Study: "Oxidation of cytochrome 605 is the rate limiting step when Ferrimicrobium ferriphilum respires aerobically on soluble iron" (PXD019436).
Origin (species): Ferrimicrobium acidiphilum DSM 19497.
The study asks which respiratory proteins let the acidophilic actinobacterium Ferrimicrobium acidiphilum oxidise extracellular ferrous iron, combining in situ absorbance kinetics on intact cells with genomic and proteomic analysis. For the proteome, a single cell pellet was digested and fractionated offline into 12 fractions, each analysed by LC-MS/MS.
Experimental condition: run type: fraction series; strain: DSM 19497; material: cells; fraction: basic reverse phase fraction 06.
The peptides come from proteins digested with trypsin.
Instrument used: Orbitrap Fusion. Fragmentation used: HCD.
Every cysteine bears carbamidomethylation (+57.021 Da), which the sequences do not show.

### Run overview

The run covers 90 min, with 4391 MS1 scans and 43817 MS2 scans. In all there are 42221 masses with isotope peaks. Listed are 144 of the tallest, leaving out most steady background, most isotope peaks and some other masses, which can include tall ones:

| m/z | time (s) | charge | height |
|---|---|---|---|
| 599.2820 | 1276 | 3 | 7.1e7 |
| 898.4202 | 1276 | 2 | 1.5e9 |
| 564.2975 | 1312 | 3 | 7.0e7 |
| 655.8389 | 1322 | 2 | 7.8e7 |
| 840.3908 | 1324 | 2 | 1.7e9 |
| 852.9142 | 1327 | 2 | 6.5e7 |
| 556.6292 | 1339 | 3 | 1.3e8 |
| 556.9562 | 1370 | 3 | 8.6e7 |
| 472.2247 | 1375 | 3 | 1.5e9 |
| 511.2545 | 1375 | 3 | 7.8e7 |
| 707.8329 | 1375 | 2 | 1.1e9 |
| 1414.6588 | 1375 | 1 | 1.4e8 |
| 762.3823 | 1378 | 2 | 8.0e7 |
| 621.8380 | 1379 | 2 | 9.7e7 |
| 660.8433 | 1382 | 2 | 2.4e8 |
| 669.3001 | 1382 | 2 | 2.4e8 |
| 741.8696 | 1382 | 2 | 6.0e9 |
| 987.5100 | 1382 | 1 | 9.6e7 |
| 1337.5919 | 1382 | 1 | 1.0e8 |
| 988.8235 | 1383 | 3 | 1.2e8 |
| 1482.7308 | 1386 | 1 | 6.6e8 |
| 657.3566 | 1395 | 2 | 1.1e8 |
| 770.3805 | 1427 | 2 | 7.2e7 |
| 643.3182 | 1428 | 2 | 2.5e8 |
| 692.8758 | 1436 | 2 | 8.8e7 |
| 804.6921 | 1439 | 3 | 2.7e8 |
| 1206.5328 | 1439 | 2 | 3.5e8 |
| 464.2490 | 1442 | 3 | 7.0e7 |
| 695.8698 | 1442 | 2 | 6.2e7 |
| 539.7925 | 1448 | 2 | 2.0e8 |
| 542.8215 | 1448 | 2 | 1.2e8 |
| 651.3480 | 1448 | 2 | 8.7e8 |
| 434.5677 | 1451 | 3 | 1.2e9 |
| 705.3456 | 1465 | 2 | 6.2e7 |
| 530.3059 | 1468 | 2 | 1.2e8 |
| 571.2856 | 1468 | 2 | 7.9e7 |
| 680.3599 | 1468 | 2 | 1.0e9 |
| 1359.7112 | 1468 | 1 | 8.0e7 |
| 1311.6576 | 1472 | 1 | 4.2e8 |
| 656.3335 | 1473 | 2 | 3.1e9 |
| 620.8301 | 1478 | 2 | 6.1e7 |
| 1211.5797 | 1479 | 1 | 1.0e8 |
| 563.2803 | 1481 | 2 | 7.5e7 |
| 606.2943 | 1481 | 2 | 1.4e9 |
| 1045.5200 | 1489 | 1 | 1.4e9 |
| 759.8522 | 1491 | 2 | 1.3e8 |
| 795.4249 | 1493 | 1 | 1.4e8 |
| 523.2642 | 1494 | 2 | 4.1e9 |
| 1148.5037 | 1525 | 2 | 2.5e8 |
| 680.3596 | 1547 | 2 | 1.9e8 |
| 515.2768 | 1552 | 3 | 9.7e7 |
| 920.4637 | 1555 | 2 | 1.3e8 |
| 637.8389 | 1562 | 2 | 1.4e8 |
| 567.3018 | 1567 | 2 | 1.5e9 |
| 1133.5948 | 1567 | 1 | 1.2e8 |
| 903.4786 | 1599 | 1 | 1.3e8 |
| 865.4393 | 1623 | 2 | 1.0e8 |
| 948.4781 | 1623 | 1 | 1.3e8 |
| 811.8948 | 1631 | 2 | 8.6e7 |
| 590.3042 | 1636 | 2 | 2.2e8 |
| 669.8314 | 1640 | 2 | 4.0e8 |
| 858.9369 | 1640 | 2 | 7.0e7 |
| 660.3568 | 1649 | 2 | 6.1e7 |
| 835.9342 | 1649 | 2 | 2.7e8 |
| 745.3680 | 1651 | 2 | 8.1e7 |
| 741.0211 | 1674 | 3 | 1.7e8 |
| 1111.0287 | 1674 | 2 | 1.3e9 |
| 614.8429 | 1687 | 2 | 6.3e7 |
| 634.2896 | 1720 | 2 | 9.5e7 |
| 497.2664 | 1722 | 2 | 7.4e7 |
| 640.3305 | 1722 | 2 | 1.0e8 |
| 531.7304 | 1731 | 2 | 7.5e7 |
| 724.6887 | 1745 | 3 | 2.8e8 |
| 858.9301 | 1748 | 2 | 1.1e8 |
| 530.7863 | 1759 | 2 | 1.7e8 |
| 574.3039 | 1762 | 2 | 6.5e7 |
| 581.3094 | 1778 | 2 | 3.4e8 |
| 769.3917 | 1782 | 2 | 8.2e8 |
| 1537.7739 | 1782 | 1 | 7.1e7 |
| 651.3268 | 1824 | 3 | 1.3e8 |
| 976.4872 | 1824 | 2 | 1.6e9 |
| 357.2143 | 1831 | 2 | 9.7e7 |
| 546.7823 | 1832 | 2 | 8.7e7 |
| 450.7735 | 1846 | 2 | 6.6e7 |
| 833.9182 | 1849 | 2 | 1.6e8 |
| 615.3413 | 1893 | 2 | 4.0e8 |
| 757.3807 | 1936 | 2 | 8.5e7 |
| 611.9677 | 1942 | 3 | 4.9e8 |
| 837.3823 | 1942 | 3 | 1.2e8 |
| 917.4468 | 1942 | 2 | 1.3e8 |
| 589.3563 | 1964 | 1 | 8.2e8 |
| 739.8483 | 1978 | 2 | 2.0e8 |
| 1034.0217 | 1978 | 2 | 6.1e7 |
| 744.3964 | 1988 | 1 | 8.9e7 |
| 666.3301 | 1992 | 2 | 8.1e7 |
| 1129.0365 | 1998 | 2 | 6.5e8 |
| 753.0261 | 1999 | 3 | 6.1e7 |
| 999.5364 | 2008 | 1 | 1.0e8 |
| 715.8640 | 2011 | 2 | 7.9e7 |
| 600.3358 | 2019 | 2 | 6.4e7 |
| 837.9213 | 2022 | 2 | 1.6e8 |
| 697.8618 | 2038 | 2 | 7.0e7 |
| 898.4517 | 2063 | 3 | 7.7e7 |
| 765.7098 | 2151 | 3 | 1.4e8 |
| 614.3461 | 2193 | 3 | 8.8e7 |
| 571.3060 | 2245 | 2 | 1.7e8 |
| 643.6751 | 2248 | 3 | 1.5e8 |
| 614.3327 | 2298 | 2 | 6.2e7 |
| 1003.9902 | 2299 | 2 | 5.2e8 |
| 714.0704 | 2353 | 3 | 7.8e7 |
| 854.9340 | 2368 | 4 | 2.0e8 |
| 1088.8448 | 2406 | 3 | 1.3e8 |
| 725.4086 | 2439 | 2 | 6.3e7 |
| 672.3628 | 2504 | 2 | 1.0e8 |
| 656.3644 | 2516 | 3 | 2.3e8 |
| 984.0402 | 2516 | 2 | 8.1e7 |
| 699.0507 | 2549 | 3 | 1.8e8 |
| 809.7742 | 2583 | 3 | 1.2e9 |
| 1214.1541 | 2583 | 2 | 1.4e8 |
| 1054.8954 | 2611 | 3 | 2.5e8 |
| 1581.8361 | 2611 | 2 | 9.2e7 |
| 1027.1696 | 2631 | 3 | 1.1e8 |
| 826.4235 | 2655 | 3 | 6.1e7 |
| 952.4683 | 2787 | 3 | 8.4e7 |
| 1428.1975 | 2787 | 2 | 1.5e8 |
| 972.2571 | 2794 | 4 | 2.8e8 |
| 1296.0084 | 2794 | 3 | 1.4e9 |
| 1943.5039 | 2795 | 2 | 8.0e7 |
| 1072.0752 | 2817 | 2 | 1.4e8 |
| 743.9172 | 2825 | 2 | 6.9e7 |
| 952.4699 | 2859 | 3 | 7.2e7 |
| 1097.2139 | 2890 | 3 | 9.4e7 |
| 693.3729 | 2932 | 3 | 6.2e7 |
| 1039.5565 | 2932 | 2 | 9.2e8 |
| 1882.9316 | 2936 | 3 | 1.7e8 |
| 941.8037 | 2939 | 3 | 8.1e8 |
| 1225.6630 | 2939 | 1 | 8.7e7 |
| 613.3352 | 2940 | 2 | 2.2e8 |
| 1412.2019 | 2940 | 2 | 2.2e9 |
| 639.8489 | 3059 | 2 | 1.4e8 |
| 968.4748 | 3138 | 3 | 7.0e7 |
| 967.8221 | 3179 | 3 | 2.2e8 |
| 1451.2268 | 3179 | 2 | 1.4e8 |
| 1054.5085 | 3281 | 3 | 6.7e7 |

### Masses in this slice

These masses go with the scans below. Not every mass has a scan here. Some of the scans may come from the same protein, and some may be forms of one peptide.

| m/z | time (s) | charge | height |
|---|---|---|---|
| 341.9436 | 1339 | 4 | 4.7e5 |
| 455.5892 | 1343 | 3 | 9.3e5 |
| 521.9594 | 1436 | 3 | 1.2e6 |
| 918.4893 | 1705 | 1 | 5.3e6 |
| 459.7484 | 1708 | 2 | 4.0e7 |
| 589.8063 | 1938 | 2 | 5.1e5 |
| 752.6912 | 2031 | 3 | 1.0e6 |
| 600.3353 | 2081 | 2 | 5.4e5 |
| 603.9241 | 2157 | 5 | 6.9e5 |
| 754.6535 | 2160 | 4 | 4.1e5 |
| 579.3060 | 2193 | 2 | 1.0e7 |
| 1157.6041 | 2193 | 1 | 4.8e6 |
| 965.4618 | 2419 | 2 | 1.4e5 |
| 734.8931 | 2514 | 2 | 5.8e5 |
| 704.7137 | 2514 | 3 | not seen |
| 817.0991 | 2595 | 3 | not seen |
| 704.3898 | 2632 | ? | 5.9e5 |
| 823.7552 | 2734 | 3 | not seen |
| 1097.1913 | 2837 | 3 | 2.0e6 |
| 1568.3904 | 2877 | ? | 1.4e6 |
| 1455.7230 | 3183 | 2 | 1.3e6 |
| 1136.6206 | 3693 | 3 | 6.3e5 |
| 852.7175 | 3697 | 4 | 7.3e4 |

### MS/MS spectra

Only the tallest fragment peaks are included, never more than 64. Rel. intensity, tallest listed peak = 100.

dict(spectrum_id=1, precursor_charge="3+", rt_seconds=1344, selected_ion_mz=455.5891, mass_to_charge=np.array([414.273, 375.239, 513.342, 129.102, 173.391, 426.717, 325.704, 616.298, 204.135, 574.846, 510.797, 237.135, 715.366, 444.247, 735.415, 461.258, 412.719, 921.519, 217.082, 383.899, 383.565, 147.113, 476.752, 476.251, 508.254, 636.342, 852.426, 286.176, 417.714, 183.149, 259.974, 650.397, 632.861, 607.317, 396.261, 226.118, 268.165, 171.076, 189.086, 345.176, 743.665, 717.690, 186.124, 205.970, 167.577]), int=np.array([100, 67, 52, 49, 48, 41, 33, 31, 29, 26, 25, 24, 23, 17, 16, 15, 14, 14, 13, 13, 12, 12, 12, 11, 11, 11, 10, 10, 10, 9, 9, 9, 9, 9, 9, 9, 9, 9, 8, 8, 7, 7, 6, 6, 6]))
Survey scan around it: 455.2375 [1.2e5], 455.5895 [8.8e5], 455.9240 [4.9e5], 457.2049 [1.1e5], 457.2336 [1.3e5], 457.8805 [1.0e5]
Peptide: TDKVGN(+0.98)VHVPIGK
Est. probability: 0.98
Peak labels:
129.102 → y1-H2O+
147.113 → y1+
186.124 → y2-H2O+
189.086 → a2+
204.135 → y2+
217.082 → b2+
237.135 → VH internal
268.165 → PIG internal
325.704 → y6++
345.176 → b3+
375.239 → y7++
383.565 → y11+++
383.899 → y11+++ iso1
396.261 → y4-H2O+
414.273 → y4+
417.714 → b8-H2O++
426.717 → b8++
444.247 → b4+
461.258 → y9++
476.251 → b9++
476.752 → b9++ iso1
510.797 → y10++
513.342 → y5+
574.846 → y11++
616.298 → b6+
650.397 → y6+
715.366 → b7+
852.426 → b8+
921.519 → y9+

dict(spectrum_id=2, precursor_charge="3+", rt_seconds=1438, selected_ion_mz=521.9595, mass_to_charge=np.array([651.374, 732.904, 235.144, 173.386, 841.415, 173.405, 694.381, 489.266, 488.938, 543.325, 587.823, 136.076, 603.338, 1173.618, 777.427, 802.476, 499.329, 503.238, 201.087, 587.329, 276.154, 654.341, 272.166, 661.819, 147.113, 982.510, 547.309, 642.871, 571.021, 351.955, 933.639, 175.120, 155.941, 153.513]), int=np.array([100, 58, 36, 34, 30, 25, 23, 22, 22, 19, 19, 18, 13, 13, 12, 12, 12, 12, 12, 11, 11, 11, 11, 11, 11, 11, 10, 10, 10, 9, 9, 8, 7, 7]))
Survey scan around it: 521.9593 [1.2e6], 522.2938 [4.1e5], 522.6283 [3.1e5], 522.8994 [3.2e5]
Peptide: VYKEQ(+0.98)IAKLDVEK
Est. probability: 0.90
Peak labels:
136.076 → immonium Y
147.113 → y1+
235.144 → a2+
276.154 → y2+
488.938 → y12+++
587.329 → y10++
603.338 → y5+
642.871 → y11-NH3++
651.374 → y11++
732.904 → y12++
802.476 → y7+
1173.618 → y10+

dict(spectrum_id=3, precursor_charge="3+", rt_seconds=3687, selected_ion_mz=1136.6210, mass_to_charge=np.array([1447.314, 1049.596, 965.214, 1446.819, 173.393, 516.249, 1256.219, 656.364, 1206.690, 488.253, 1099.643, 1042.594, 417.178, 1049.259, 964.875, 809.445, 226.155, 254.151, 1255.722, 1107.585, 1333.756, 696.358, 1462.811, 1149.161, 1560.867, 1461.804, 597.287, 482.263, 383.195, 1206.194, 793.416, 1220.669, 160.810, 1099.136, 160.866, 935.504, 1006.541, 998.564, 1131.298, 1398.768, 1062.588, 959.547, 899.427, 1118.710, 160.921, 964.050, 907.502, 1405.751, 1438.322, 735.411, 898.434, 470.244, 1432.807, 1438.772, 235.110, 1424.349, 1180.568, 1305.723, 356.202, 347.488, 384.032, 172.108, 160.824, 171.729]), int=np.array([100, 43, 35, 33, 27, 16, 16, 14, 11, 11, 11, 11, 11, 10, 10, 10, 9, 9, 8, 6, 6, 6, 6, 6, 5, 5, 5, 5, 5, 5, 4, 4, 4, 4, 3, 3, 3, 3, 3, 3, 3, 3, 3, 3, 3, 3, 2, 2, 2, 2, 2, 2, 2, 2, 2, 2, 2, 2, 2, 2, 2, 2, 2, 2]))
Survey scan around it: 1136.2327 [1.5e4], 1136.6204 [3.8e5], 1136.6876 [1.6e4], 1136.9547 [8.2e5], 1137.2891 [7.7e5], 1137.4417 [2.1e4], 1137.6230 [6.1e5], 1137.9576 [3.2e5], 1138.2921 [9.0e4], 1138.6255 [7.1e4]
Peptide: DFPGVPEGVVDVIPVDLVVGAILTAAAHPPESVK
Est. probability: 0.90
Peak labels:
235.110 → a2+
254.151 → PGV internal
383.195 → GVPE internal
417.178 → b4+
482.263 → PEGVV internal
488.253 → a5+
516.249 → b5+
597.287 → PEGVVD internal
656.364 → y6+
793.416 → y7+
898.434 → b9+
935.504 → y9+
1006.541 → y10+
1042.594 → y21++
1049.259 → y32+++
1099.136 → y22++
1107.585 → y11+
1206.194 → y24++
1206.690 → y24++ iso1
1220.669 → y12+
1255.722 → y25++
1256.219 → y25++ iso1
1333.756 → y13+
1446.819 → y29++
1447.314 → y29++ iso1
1461.804 → y15+
1462.811 → y15+ iso1
1560.867 → y16+

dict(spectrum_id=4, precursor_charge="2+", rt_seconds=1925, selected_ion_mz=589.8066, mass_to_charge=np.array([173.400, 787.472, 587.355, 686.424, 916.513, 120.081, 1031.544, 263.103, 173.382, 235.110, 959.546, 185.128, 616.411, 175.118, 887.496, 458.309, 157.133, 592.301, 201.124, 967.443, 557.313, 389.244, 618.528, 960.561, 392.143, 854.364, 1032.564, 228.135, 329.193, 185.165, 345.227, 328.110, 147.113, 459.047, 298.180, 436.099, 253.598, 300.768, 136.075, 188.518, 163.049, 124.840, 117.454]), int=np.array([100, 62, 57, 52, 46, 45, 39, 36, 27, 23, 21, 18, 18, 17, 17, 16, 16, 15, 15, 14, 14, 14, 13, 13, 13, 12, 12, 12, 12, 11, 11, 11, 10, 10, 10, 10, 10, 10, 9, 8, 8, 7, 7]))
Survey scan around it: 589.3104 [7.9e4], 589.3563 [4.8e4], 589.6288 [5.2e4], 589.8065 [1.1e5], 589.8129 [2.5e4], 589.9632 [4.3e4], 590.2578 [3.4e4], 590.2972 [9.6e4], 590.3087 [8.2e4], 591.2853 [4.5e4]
Peptide: FDETVELAVR
Est. probability: 0.99
Peak labels:
120.081 → immonium F
157.133 → LA-CO internal
175.118 → y1+
185.128 → LA internal
201.124 → TV internal
235.110 → a2+
263.103 → b2+
345.227 → y3+
392.143 → b3+
458.309 → y4+
587.355 → y5+
686.424 → y6+
787.472 → y7+
916.513 → y8+
1031.544 → y9+

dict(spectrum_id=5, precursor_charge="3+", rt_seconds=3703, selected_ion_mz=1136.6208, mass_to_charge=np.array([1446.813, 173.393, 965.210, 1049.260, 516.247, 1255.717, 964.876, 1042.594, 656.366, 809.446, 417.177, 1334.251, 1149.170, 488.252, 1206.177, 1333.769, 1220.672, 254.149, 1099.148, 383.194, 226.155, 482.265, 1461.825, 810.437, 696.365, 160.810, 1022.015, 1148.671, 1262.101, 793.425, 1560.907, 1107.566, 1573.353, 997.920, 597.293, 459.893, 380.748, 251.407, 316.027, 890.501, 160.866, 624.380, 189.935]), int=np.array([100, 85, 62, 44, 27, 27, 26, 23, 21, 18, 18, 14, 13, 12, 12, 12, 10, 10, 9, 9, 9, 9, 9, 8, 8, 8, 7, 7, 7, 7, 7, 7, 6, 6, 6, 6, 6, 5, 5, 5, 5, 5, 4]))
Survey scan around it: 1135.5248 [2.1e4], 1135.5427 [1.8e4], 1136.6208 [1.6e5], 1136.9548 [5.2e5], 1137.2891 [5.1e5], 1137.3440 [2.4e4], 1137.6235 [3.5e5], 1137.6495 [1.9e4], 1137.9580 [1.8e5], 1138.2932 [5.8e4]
The same precursor as scan 3 and at about the same time. The peaks in common include that scan's y13+, y15+, y21++, y22++, y24++, y25++, y29++ and y32+++.
Peptide: DFPGVPEGVVDVIPVDLVVGAILTAAAHPPESVK
Est. probability: 0.90
Peak labels:
254.149 → PGV internal
383.194 → GVPE internal
417.177 → b4+
482.265 → PEGVV internal
488.252 → a5+
516.247 → b5+
597.293 → PEGVVD internal
656.366 → y6+
793.425 → y7+
1042.594 → y21++
1049.260 → y32+++
1099.148 → y22++
1107.566 → y11+
1148.671 → y23++
1149.170 → y23++ iso1
1206.177 → y24++
1220.672 → y12+
1255.717 → y25++
1333.769 → y13+
1446.813 → y29++
1461.825 → y15+

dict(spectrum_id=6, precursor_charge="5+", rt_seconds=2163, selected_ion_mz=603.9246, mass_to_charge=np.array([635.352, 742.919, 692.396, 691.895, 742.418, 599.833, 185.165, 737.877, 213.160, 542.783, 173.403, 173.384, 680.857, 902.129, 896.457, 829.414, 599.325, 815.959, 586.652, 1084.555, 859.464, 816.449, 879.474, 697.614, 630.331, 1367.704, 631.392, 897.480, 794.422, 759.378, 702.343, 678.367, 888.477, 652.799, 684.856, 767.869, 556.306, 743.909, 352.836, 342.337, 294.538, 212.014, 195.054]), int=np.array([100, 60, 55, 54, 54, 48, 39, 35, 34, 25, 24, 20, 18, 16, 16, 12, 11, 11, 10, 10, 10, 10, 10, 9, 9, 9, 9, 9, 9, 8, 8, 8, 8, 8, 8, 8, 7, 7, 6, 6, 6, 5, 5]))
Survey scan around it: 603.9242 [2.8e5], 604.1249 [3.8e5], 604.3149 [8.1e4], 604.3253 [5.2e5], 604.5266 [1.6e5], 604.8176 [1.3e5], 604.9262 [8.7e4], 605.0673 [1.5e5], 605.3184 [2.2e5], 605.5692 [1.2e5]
Peptide: VLVGAYDHTIATGSFTLASTLHETVAGRK
Est. probability: 0.90
Peak labels:
185.165 → a2+
213.160 → b2+
556.306 → y10++
599.833 → y11++
631.392 → y6+
635.352 → y12++
691.895 → y13++
692.396 → y13++ iso1
742.418 → y14++
742.919 → y14++ iso1
815.959 → y15++
829.414 → b24+++
859.464 → y16++
879.474 → y8-H2O+
897.480 → y8+
902.129 → y26+++
1367.704 → b14-H2O+

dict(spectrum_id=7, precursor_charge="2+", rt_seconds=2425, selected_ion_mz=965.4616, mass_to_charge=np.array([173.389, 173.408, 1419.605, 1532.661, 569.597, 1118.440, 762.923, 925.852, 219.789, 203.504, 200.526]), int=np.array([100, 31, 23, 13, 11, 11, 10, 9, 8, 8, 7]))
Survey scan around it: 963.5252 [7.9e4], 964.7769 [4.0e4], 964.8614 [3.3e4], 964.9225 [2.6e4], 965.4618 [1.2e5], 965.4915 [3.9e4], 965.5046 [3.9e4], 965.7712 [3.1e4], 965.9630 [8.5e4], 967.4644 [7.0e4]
Peptide: GLGGLISTINCFSSTSCR
Est. probability: 0.60
Competing matches: none of these (0.40)
Peak labels:
1118.440 → y9+
1419.605 → y12+
1532.661 → y13+

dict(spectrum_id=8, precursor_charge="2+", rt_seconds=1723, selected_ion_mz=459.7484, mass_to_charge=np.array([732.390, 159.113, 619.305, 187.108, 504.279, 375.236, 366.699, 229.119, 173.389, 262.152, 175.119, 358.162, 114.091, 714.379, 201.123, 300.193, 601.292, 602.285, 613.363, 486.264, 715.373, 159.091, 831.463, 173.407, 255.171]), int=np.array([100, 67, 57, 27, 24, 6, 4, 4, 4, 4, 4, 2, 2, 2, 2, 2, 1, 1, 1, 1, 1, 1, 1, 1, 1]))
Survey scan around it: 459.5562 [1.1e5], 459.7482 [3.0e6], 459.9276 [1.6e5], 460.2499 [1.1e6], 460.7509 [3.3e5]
Peptide: SVIDELSR
Est. probability: 0.99
Peak labels:
159.113 → a2+
175.119 → y1+
187.108 → b2+
201.123 → LS internal
229.119 → ID internal
262.152 → y2+
300.193 → b3+
358.162 → IDE internal
366.699 → y6++
375.236 → y3+
486.264 → y4-H2O+
504.279 → y4+
601.292 → y5-H2O+
602.285 → y5-NH3+
619.305 → y5+
714.379 → y6-H2O+
732.390 → y6+
831.463 → y7+

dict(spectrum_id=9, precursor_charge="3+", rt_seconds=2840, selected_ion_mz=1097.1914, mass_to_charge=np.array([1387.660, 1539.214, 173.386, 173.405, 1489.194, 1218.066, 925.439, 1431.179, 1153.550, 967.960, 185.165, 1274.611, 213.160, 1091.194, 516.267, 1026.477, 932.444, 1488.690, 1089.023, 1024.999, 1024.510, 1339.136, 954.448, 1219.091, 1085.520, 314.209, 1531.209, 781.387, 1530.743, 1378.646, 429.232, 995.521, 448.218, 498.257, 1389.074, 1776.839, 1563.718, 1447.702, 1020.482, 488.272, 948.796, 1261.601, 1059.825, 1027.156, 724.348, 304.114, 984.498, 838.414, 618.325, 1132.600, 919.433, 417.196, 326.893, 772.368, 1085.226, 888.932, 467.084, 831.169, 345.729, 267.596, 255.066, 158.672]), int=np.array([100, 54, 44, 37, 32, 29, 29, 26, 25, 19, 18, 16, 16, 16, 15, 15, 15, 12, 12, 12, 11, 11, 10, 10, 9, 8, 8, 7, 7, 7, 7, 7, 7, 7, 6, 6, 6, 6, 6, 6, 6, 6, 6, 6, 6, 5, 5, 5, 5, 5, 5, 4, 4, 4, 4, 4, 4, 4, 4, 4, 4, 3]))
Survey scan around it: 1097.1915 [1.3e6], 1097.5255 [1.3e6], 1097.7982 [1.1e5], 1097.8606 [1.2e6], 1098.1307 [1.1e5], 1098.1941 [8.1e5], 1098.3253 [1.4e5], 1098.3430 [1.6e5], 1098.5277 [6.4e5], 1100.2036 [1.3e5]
Peptide: unidentified

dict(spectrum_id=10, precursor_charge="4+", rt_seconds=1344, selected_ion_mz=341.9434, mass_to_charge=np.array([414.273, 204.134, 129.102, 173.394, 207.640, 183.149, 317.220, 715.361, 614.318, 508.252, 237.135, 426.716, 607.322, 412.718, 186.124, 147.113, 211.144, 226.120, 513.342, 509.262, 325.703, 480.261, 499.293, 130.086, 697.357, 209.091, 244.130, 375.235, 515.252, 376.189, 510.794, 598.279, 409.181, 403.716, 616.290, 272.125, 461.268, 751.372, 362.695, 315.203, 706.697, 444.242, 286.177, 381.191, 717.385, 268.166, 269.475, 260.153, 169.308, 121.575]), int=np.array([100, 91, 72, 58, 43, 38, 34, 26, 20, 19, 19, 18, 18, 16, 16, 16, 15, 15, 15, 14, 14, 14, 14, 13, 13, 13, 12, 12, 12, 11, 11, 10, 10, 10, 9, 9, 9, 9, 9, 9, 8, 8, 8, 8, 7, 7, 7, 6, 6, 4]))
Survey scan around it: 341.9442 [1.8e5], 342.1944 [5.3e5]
Same neutral mass as scan 1, at another charge and at about the same time. Recurring here: scan 1's y1+, y2+, y4+, y5+, y6++, y7++, y9++ and y10++.
Peptide: TDKVGN(+0.98)VHVPIGK
Est. probability: 0.98
Peak labels:
129.102 → y1-H2O+
130.086 → y1-NH3+
147.113 → y1+
183.149 → PI-CO internal
186.124 → y2-H2O+
204.134 → y2+
207.640 → y4++
211.144 → PI internal
237.135 → VH internal
244.130 → DK internal
268.166 → PIG internal
272.125 → VGN(+0.98) internal
317.220 → y3+
325.703 → y6++
375.235 → y7++
409.181 → GN(+0.98)VH internal
414.273 → y4+
426.716 → b8++
444.242 → b4+
461.268 → y9++
510.794 → y10++
513.342 → y5+
598.279 → b6-H2O+
616.290 → b6+
697.357 → b7-H2O+
715.361 → b7+

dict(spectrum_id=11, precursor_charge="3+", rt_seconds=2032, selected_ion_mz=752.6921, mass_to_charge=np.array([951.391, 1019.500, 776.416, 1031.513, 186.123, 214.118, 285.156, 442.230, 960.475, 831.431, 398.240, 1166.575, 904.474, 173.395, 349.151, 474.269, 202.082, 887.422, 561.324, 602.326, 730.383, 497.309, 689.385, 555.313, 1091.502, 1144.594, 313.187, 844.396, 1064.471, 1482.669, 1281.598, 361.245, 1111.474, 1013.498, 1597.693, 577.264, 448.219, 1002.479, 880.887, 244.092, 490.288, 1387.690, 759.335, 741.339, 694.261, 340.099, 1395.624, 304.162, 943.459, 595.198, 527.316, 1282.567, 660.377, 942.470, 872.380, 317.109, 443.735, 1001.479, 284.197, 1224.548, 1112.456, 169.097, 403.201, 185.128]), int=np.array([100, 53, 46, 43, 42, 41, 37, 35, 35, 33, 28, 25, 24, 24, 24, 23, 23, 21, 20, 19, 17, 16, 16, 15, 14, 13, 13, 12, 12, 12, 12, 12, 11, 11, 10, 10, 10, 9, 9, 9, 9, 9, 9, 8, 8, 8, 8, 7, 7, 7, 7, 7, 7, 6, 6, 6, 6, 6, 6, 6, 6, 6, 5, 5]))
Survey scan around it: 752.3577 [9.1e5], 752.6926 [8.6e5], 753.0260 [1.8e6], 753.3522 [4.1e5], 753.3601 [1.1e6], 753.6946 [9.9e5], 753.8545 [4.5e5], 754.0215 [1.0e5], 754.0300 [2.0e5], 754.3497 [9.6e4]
Peptide: SNFVEYQDQLAETQQGLER selected as M+1
Est. probability: 0.99
Peak labels:
202.082 → b2+
304.162 → y2+
313.187 → QLA internal
349.151 → b3+
442.230 → QLAE internal
448.219 → b4+
474.269 → y4+
577.264 → b5+
602.326 → y5+
730.383 → y6+
831.431 → y7+
942.470 → y8-H2O+
943.459 → y8-NH3+
960.475 → y8+
1013.498 → y9-H2O+
1031.513 → y9+
1111.474 → b9+
1144.594 → y10+
1224.548 → b10+
1387.690 → y12+

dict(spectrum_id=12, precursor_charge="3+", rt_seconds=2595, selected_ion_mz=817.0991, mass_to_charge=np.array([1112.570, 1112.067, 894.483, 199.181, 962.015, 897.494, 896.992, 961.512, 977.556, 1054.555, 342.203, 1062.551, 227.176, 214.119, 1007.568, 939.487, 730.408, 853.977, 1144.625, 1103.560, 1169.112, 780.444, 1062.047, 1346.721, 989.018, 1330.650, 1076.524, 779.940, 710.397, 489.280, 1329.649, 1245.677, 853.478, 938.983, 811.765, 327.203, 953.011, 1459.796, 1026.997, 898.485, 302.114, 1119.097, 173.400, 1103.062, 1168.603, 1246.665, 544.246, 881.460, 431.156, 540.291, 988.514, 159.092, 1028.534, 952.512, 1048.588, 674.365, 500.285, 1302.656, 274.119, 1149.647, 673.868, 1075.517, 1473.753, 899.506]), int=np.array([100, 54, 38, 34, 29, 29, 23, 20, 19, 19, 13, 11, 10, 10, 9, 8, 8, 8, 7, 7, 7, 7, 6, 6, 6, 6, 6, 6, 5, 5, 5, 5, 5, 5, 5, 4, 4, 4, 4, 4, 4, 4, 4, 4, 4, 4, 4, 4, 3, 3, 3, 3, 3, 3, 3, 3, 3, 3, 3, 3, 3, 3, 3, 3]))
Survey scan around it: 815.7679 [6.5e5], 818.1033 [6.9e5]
Peptide: LIDWESFVLTTHLPSVVEHAR
Est. probability: 0.99
Peak labels:
159.092 → immonium W
199.181 → a2+
227.176 → b2+
274.119 → DW-CO internal
302.114 → DW internal
342.203 → b3+
431.156 → DWE internal
673.868 → y12++
674.365 → y12++ iso1
710.397 → y6+
730.408 → y13++
779.940 → y14++
780.444 → y14++ iso1
853.478 → y15++
853.977 → y15++ iso1
894.483 → y8+
896.992 → y16++
897.494 → y16++ iso1
952.512 → y17-H2O++
953.011 → y17-NH3++
961.512 → y17++
962.015 → y17++ iso1
1007.568 → y9+
1054.555 → y18++
1103.062 → y19-H2O++
1103.560 → y19-H2O++ iso1
1112.067 → y19++
1112.570 → y19++ iso1
1144.625 → y10+
1168.603 → y20++
1169.112 → y20++ iso1
1245.677 → y11+
1346.721 → y12+
1459.796 → y13+

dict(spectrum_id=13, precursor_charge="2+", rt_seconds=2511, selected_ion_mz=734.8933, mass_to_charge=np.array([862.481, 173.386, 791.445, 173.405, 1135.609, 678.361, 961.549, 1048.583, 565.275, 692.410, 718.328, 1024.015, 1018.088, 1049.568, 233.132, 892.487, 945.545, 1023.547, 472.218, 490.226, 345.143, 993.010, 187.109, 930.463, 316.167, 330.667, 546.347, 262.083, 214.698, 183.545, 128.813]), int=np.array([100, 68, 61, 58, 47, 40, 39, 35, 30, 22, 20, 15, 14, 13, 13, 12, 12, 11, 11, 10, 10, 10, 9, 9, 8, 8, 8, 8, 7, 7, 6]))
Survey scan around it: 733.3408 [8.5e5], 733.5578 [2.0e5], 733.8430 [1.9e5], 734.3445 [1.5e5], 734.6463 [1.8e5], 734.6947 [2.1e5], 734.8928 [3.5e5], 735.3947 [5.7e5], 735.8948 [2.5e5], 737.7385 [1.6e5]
Peptide: VSFSSVALLENFR
Est. probability: 0.99
Peak labels:
187.109 → b2+
316.167 → b3-H2O+
490.226 → b5-H2O+
565.275 → y4+
678.361 → y5+
862.481 → y7+
961.549 → y8+
1048.583 → y9+
1135.609 → y10+

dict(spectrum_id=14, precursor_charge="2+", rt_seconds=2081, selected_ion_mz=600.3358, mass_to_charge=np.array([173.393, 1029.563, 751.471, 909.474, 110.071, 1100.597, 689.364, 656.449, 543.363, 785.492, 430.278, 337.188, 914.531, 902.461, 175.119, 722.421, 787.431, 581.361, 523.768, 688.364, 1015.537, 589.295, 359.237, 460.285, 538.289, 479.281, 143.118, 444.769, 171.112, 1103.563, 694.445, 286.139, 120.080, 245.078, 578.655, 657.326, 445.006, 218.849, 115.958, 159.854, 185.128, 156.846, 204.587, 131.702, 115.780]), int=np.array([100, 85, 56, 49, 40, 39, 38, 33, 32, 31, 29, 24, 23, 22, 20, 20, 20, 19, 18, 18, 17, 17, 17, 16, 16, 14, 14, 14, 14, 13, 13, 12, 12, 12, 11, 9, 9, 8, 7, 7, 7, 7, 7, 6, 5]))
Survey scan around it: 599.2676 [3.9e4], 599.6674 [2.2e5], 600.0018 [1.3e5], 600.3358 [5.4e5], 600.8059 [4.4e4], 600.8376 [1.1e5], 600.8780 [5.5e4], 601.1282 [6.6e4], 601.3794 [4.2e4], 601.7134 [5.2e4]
Peptide: VADEELIALAR
Est. probability: 0.99
Peak labels:
143.118 → a2+
171.112 → b2+
175.119 → y1+
286.139 → b3+
359.237 → y3+
430.278 → y4+
543.363 → y5+
656.449 → y6+
785.492 → y7+
914.531 → y8+
1029.563 → y9+
1100.597 → y10+

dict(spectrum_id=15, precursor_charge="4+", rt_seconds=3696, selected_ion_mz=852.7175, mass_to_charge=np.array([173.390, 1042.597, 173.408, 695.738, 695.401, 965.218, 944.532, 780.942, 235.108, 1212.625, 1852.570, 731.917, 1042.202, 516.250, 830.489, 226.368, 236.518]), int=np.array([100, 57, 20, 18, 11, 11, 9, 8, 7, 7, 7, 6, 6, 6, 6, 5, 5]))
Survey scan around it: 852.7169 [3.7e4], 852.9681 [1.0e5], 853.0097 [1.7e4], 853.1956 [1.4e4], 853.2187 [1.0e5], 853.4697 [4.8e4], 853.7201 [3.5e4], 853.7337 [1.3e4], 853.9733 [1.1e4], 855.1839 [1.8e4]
Peptide: DFPGVPEGVVDVIPVDLVVGAILTAAAHPPESVK
Est. probability: 0.60
Competing matches: none of these (0.40)
Peak labels:
235.108 → a2+
516.250 → b5+
695.401 → y21+++
695.738 → y21+++ iso1
780.942 → y16++
830.489 → y17++
944.532 → y19++
1042.597 → y21++

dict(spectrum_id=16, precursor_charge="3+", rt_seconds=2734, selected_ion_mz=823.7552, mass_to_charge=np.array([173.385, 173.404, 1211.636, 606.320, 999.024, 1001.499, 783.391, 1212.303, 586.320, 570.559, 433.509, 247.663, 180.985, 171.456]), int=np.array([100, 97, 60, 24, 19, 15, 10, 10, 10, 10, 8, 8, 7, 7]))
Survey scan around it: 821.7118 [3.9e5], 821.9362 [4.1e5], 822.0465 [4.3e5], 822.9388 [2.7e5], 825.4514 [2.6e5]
Peptide: GNLGMAM(+15.99)QGLAVVPLFAGWDLHR
Est. probability: 0.55
Competing matches: none of these (0.45)
Peak labels:
606.320 → y10++
783.391 → y6+
999.024 → y18++
1001.499 → y8+
1211.636 → y10+

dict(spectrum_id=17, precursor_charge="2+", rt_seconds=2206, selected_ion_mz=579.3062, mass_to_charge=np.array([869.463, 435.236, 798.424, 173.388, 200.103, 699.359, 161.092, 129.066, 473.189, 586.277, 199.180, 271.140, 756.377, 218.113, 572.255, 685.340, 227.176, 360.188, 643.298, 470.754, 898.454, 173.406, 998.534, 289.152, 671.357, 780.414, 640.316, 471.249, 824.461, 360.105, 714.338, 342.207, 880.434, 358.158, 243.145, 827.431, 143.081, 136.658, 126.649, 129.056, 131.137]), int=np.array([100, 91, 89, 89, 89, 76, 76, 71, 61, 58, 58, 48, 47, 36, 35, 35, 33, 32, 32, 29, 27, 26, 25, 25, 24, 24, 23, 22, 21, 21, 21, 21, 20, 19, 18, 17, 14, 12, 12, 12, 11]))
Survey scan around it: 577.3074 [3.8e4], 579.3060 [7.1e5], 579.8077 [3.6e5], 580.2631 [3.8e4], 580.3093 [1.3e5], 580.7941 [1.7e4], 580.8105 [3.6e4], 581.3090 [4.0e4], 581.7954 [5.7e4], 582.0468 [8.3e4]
Peptide: LLDEDLVAAGAA
Est. probability: 0.99
Peak labels:
129.066 → AG internal
143.081 → y2-H2O+
161.092 → y2+
199.180 → a2+
200.103 → y3-H2O+
218.113 → y3+
227.176 → b2+
271.140 → y4-H2O+
289.152 → y4+
342.207 → b3+
360.105 → DED internal
360.188 → y5+
471.249 → b4+
473.189 → LDED internal
586.277 → b5+
699.359 → b6+
780.414 → b7-H2O+
798.424 → b7+
869.463 → b8+

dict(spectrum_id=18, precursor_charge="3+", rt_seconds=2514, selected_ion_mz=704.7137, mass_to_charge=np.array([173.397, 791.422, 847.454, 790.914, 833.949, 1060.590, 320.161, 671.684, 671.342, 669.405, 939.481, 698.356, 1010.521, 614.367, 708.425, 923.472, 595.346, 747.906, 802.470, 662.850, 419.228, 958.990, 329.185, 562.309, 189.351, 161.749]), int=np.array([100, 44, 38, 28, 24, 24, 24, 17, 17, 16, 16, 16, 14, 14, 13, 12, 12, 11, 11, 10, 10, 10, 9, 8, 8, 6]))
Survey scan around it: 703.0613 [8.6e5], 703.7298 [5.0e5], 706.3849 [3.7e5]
Peptide: GVYVISVAAELAGMHPQTLR
Est. probability: 0.90
Peak labels:
320.161 → b3+
329.185 → SVAA internal
419.228 → b4+
562.309 → y10++
614.367 → y5+
790.914 → y15++
791.422 → y15++ iso1
847.454 → y16++
939.481 → y8+
1010.521 → y9+

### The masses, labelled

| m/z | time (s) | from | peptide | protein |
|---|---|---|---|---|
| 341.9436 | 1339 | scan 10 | TDKVGN(+0.98)VHVPIGK | rplA |
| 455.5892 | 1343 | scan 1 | TDKVGN(+0.98)VHVPIGK | rplA |
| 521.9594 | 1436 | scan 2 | VYKEQ(+0.98)IAKLDVEK | rplA |
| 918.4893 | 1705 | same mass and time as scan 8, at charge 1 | SVIDELSR | rplA |
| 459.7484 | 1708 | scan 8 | SVIDELSR | rplA |
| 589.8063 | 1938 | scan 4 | FDETVELAVR | rplA |
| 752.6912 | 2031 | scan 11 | SNFVEYQDQLAETQQGLER selected as M+1 | Short chain dehydrogenase (A0A0D8FU45) |
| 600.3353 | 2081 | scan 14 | VADEELIALAR | prcB |
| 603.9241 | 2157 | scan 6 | VLVGAYDHTIATGSFTLASTLHETVAGRK | Uncharacterized protein (A0A0D8FPM5) |
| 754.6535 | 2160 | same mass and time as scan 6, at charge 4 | VLVGAYDHTIATGSFTLASTLHETVAGRK | Uncharacterized protein (A0A0D8FPM5) |
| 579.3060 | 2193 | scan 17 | LLDEDLVAAGAA | rplA |
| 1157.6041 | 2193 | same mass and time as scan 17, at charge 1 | LLDEDLVAAGAA | rplA |
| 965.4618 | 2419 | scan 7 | GLGGLISTINCFSSTSCR (uncertain) | Ycf48-like protein (A0A0D8FWB3), if the peptide is right |
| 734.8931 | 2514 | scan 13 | VSFSSVALLENFR | rplA |
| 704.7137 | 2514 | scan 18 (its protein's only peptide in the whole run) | GVYVISVAAELAGMHPQTLR | hspR (rests on one peptide) |
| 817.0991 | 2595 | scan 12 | LIDWESFVLTTHLPSVVEHAR | Short chain dehydrogenase (A0A0D8FU45) |
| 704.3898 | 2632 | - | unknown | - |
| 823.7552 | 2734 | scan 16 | GNLGMAM(+15.99)QGLAVVPLFAGWDLHR (uncertain) | prcB, if the peptide is right |
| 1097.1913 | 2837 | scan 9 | unknown | - |
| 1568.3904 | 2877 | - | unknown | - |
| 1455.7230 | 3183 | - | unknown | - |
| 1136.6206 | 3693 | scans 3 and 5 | DFPGVPEGVVDVIPVDLVVGAILTAAAHPPESVK | Short chain dehydrogenase (A0A0D8FU45) |
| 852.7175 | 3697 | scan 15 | DFPGVPEGVVDVIPVDLVVGAILTAAAHPPESVK (uncertain) | Short chain dehydrogenase (A0A0D8FU45), if the peptide is right |

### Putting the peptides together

- Scans 1, 2, 4, 8, 10, 13 and 17: 6 peptides of Large ribosomal subunit protein uL1 (rplA, A0A0D8FYQ8). These scans cover residues 5-17, 36-45, 163-196 and 229-240 of its 240 residues.
- Scans 3, 5, 11 and 12: 3 peptides of Short chain dehydrogenase (FEAC_14400, A0A0D8FU45). These scans cover residues 323-356, 432-450 and 494-514 of its 774 residues. Scan 15 may belong here too.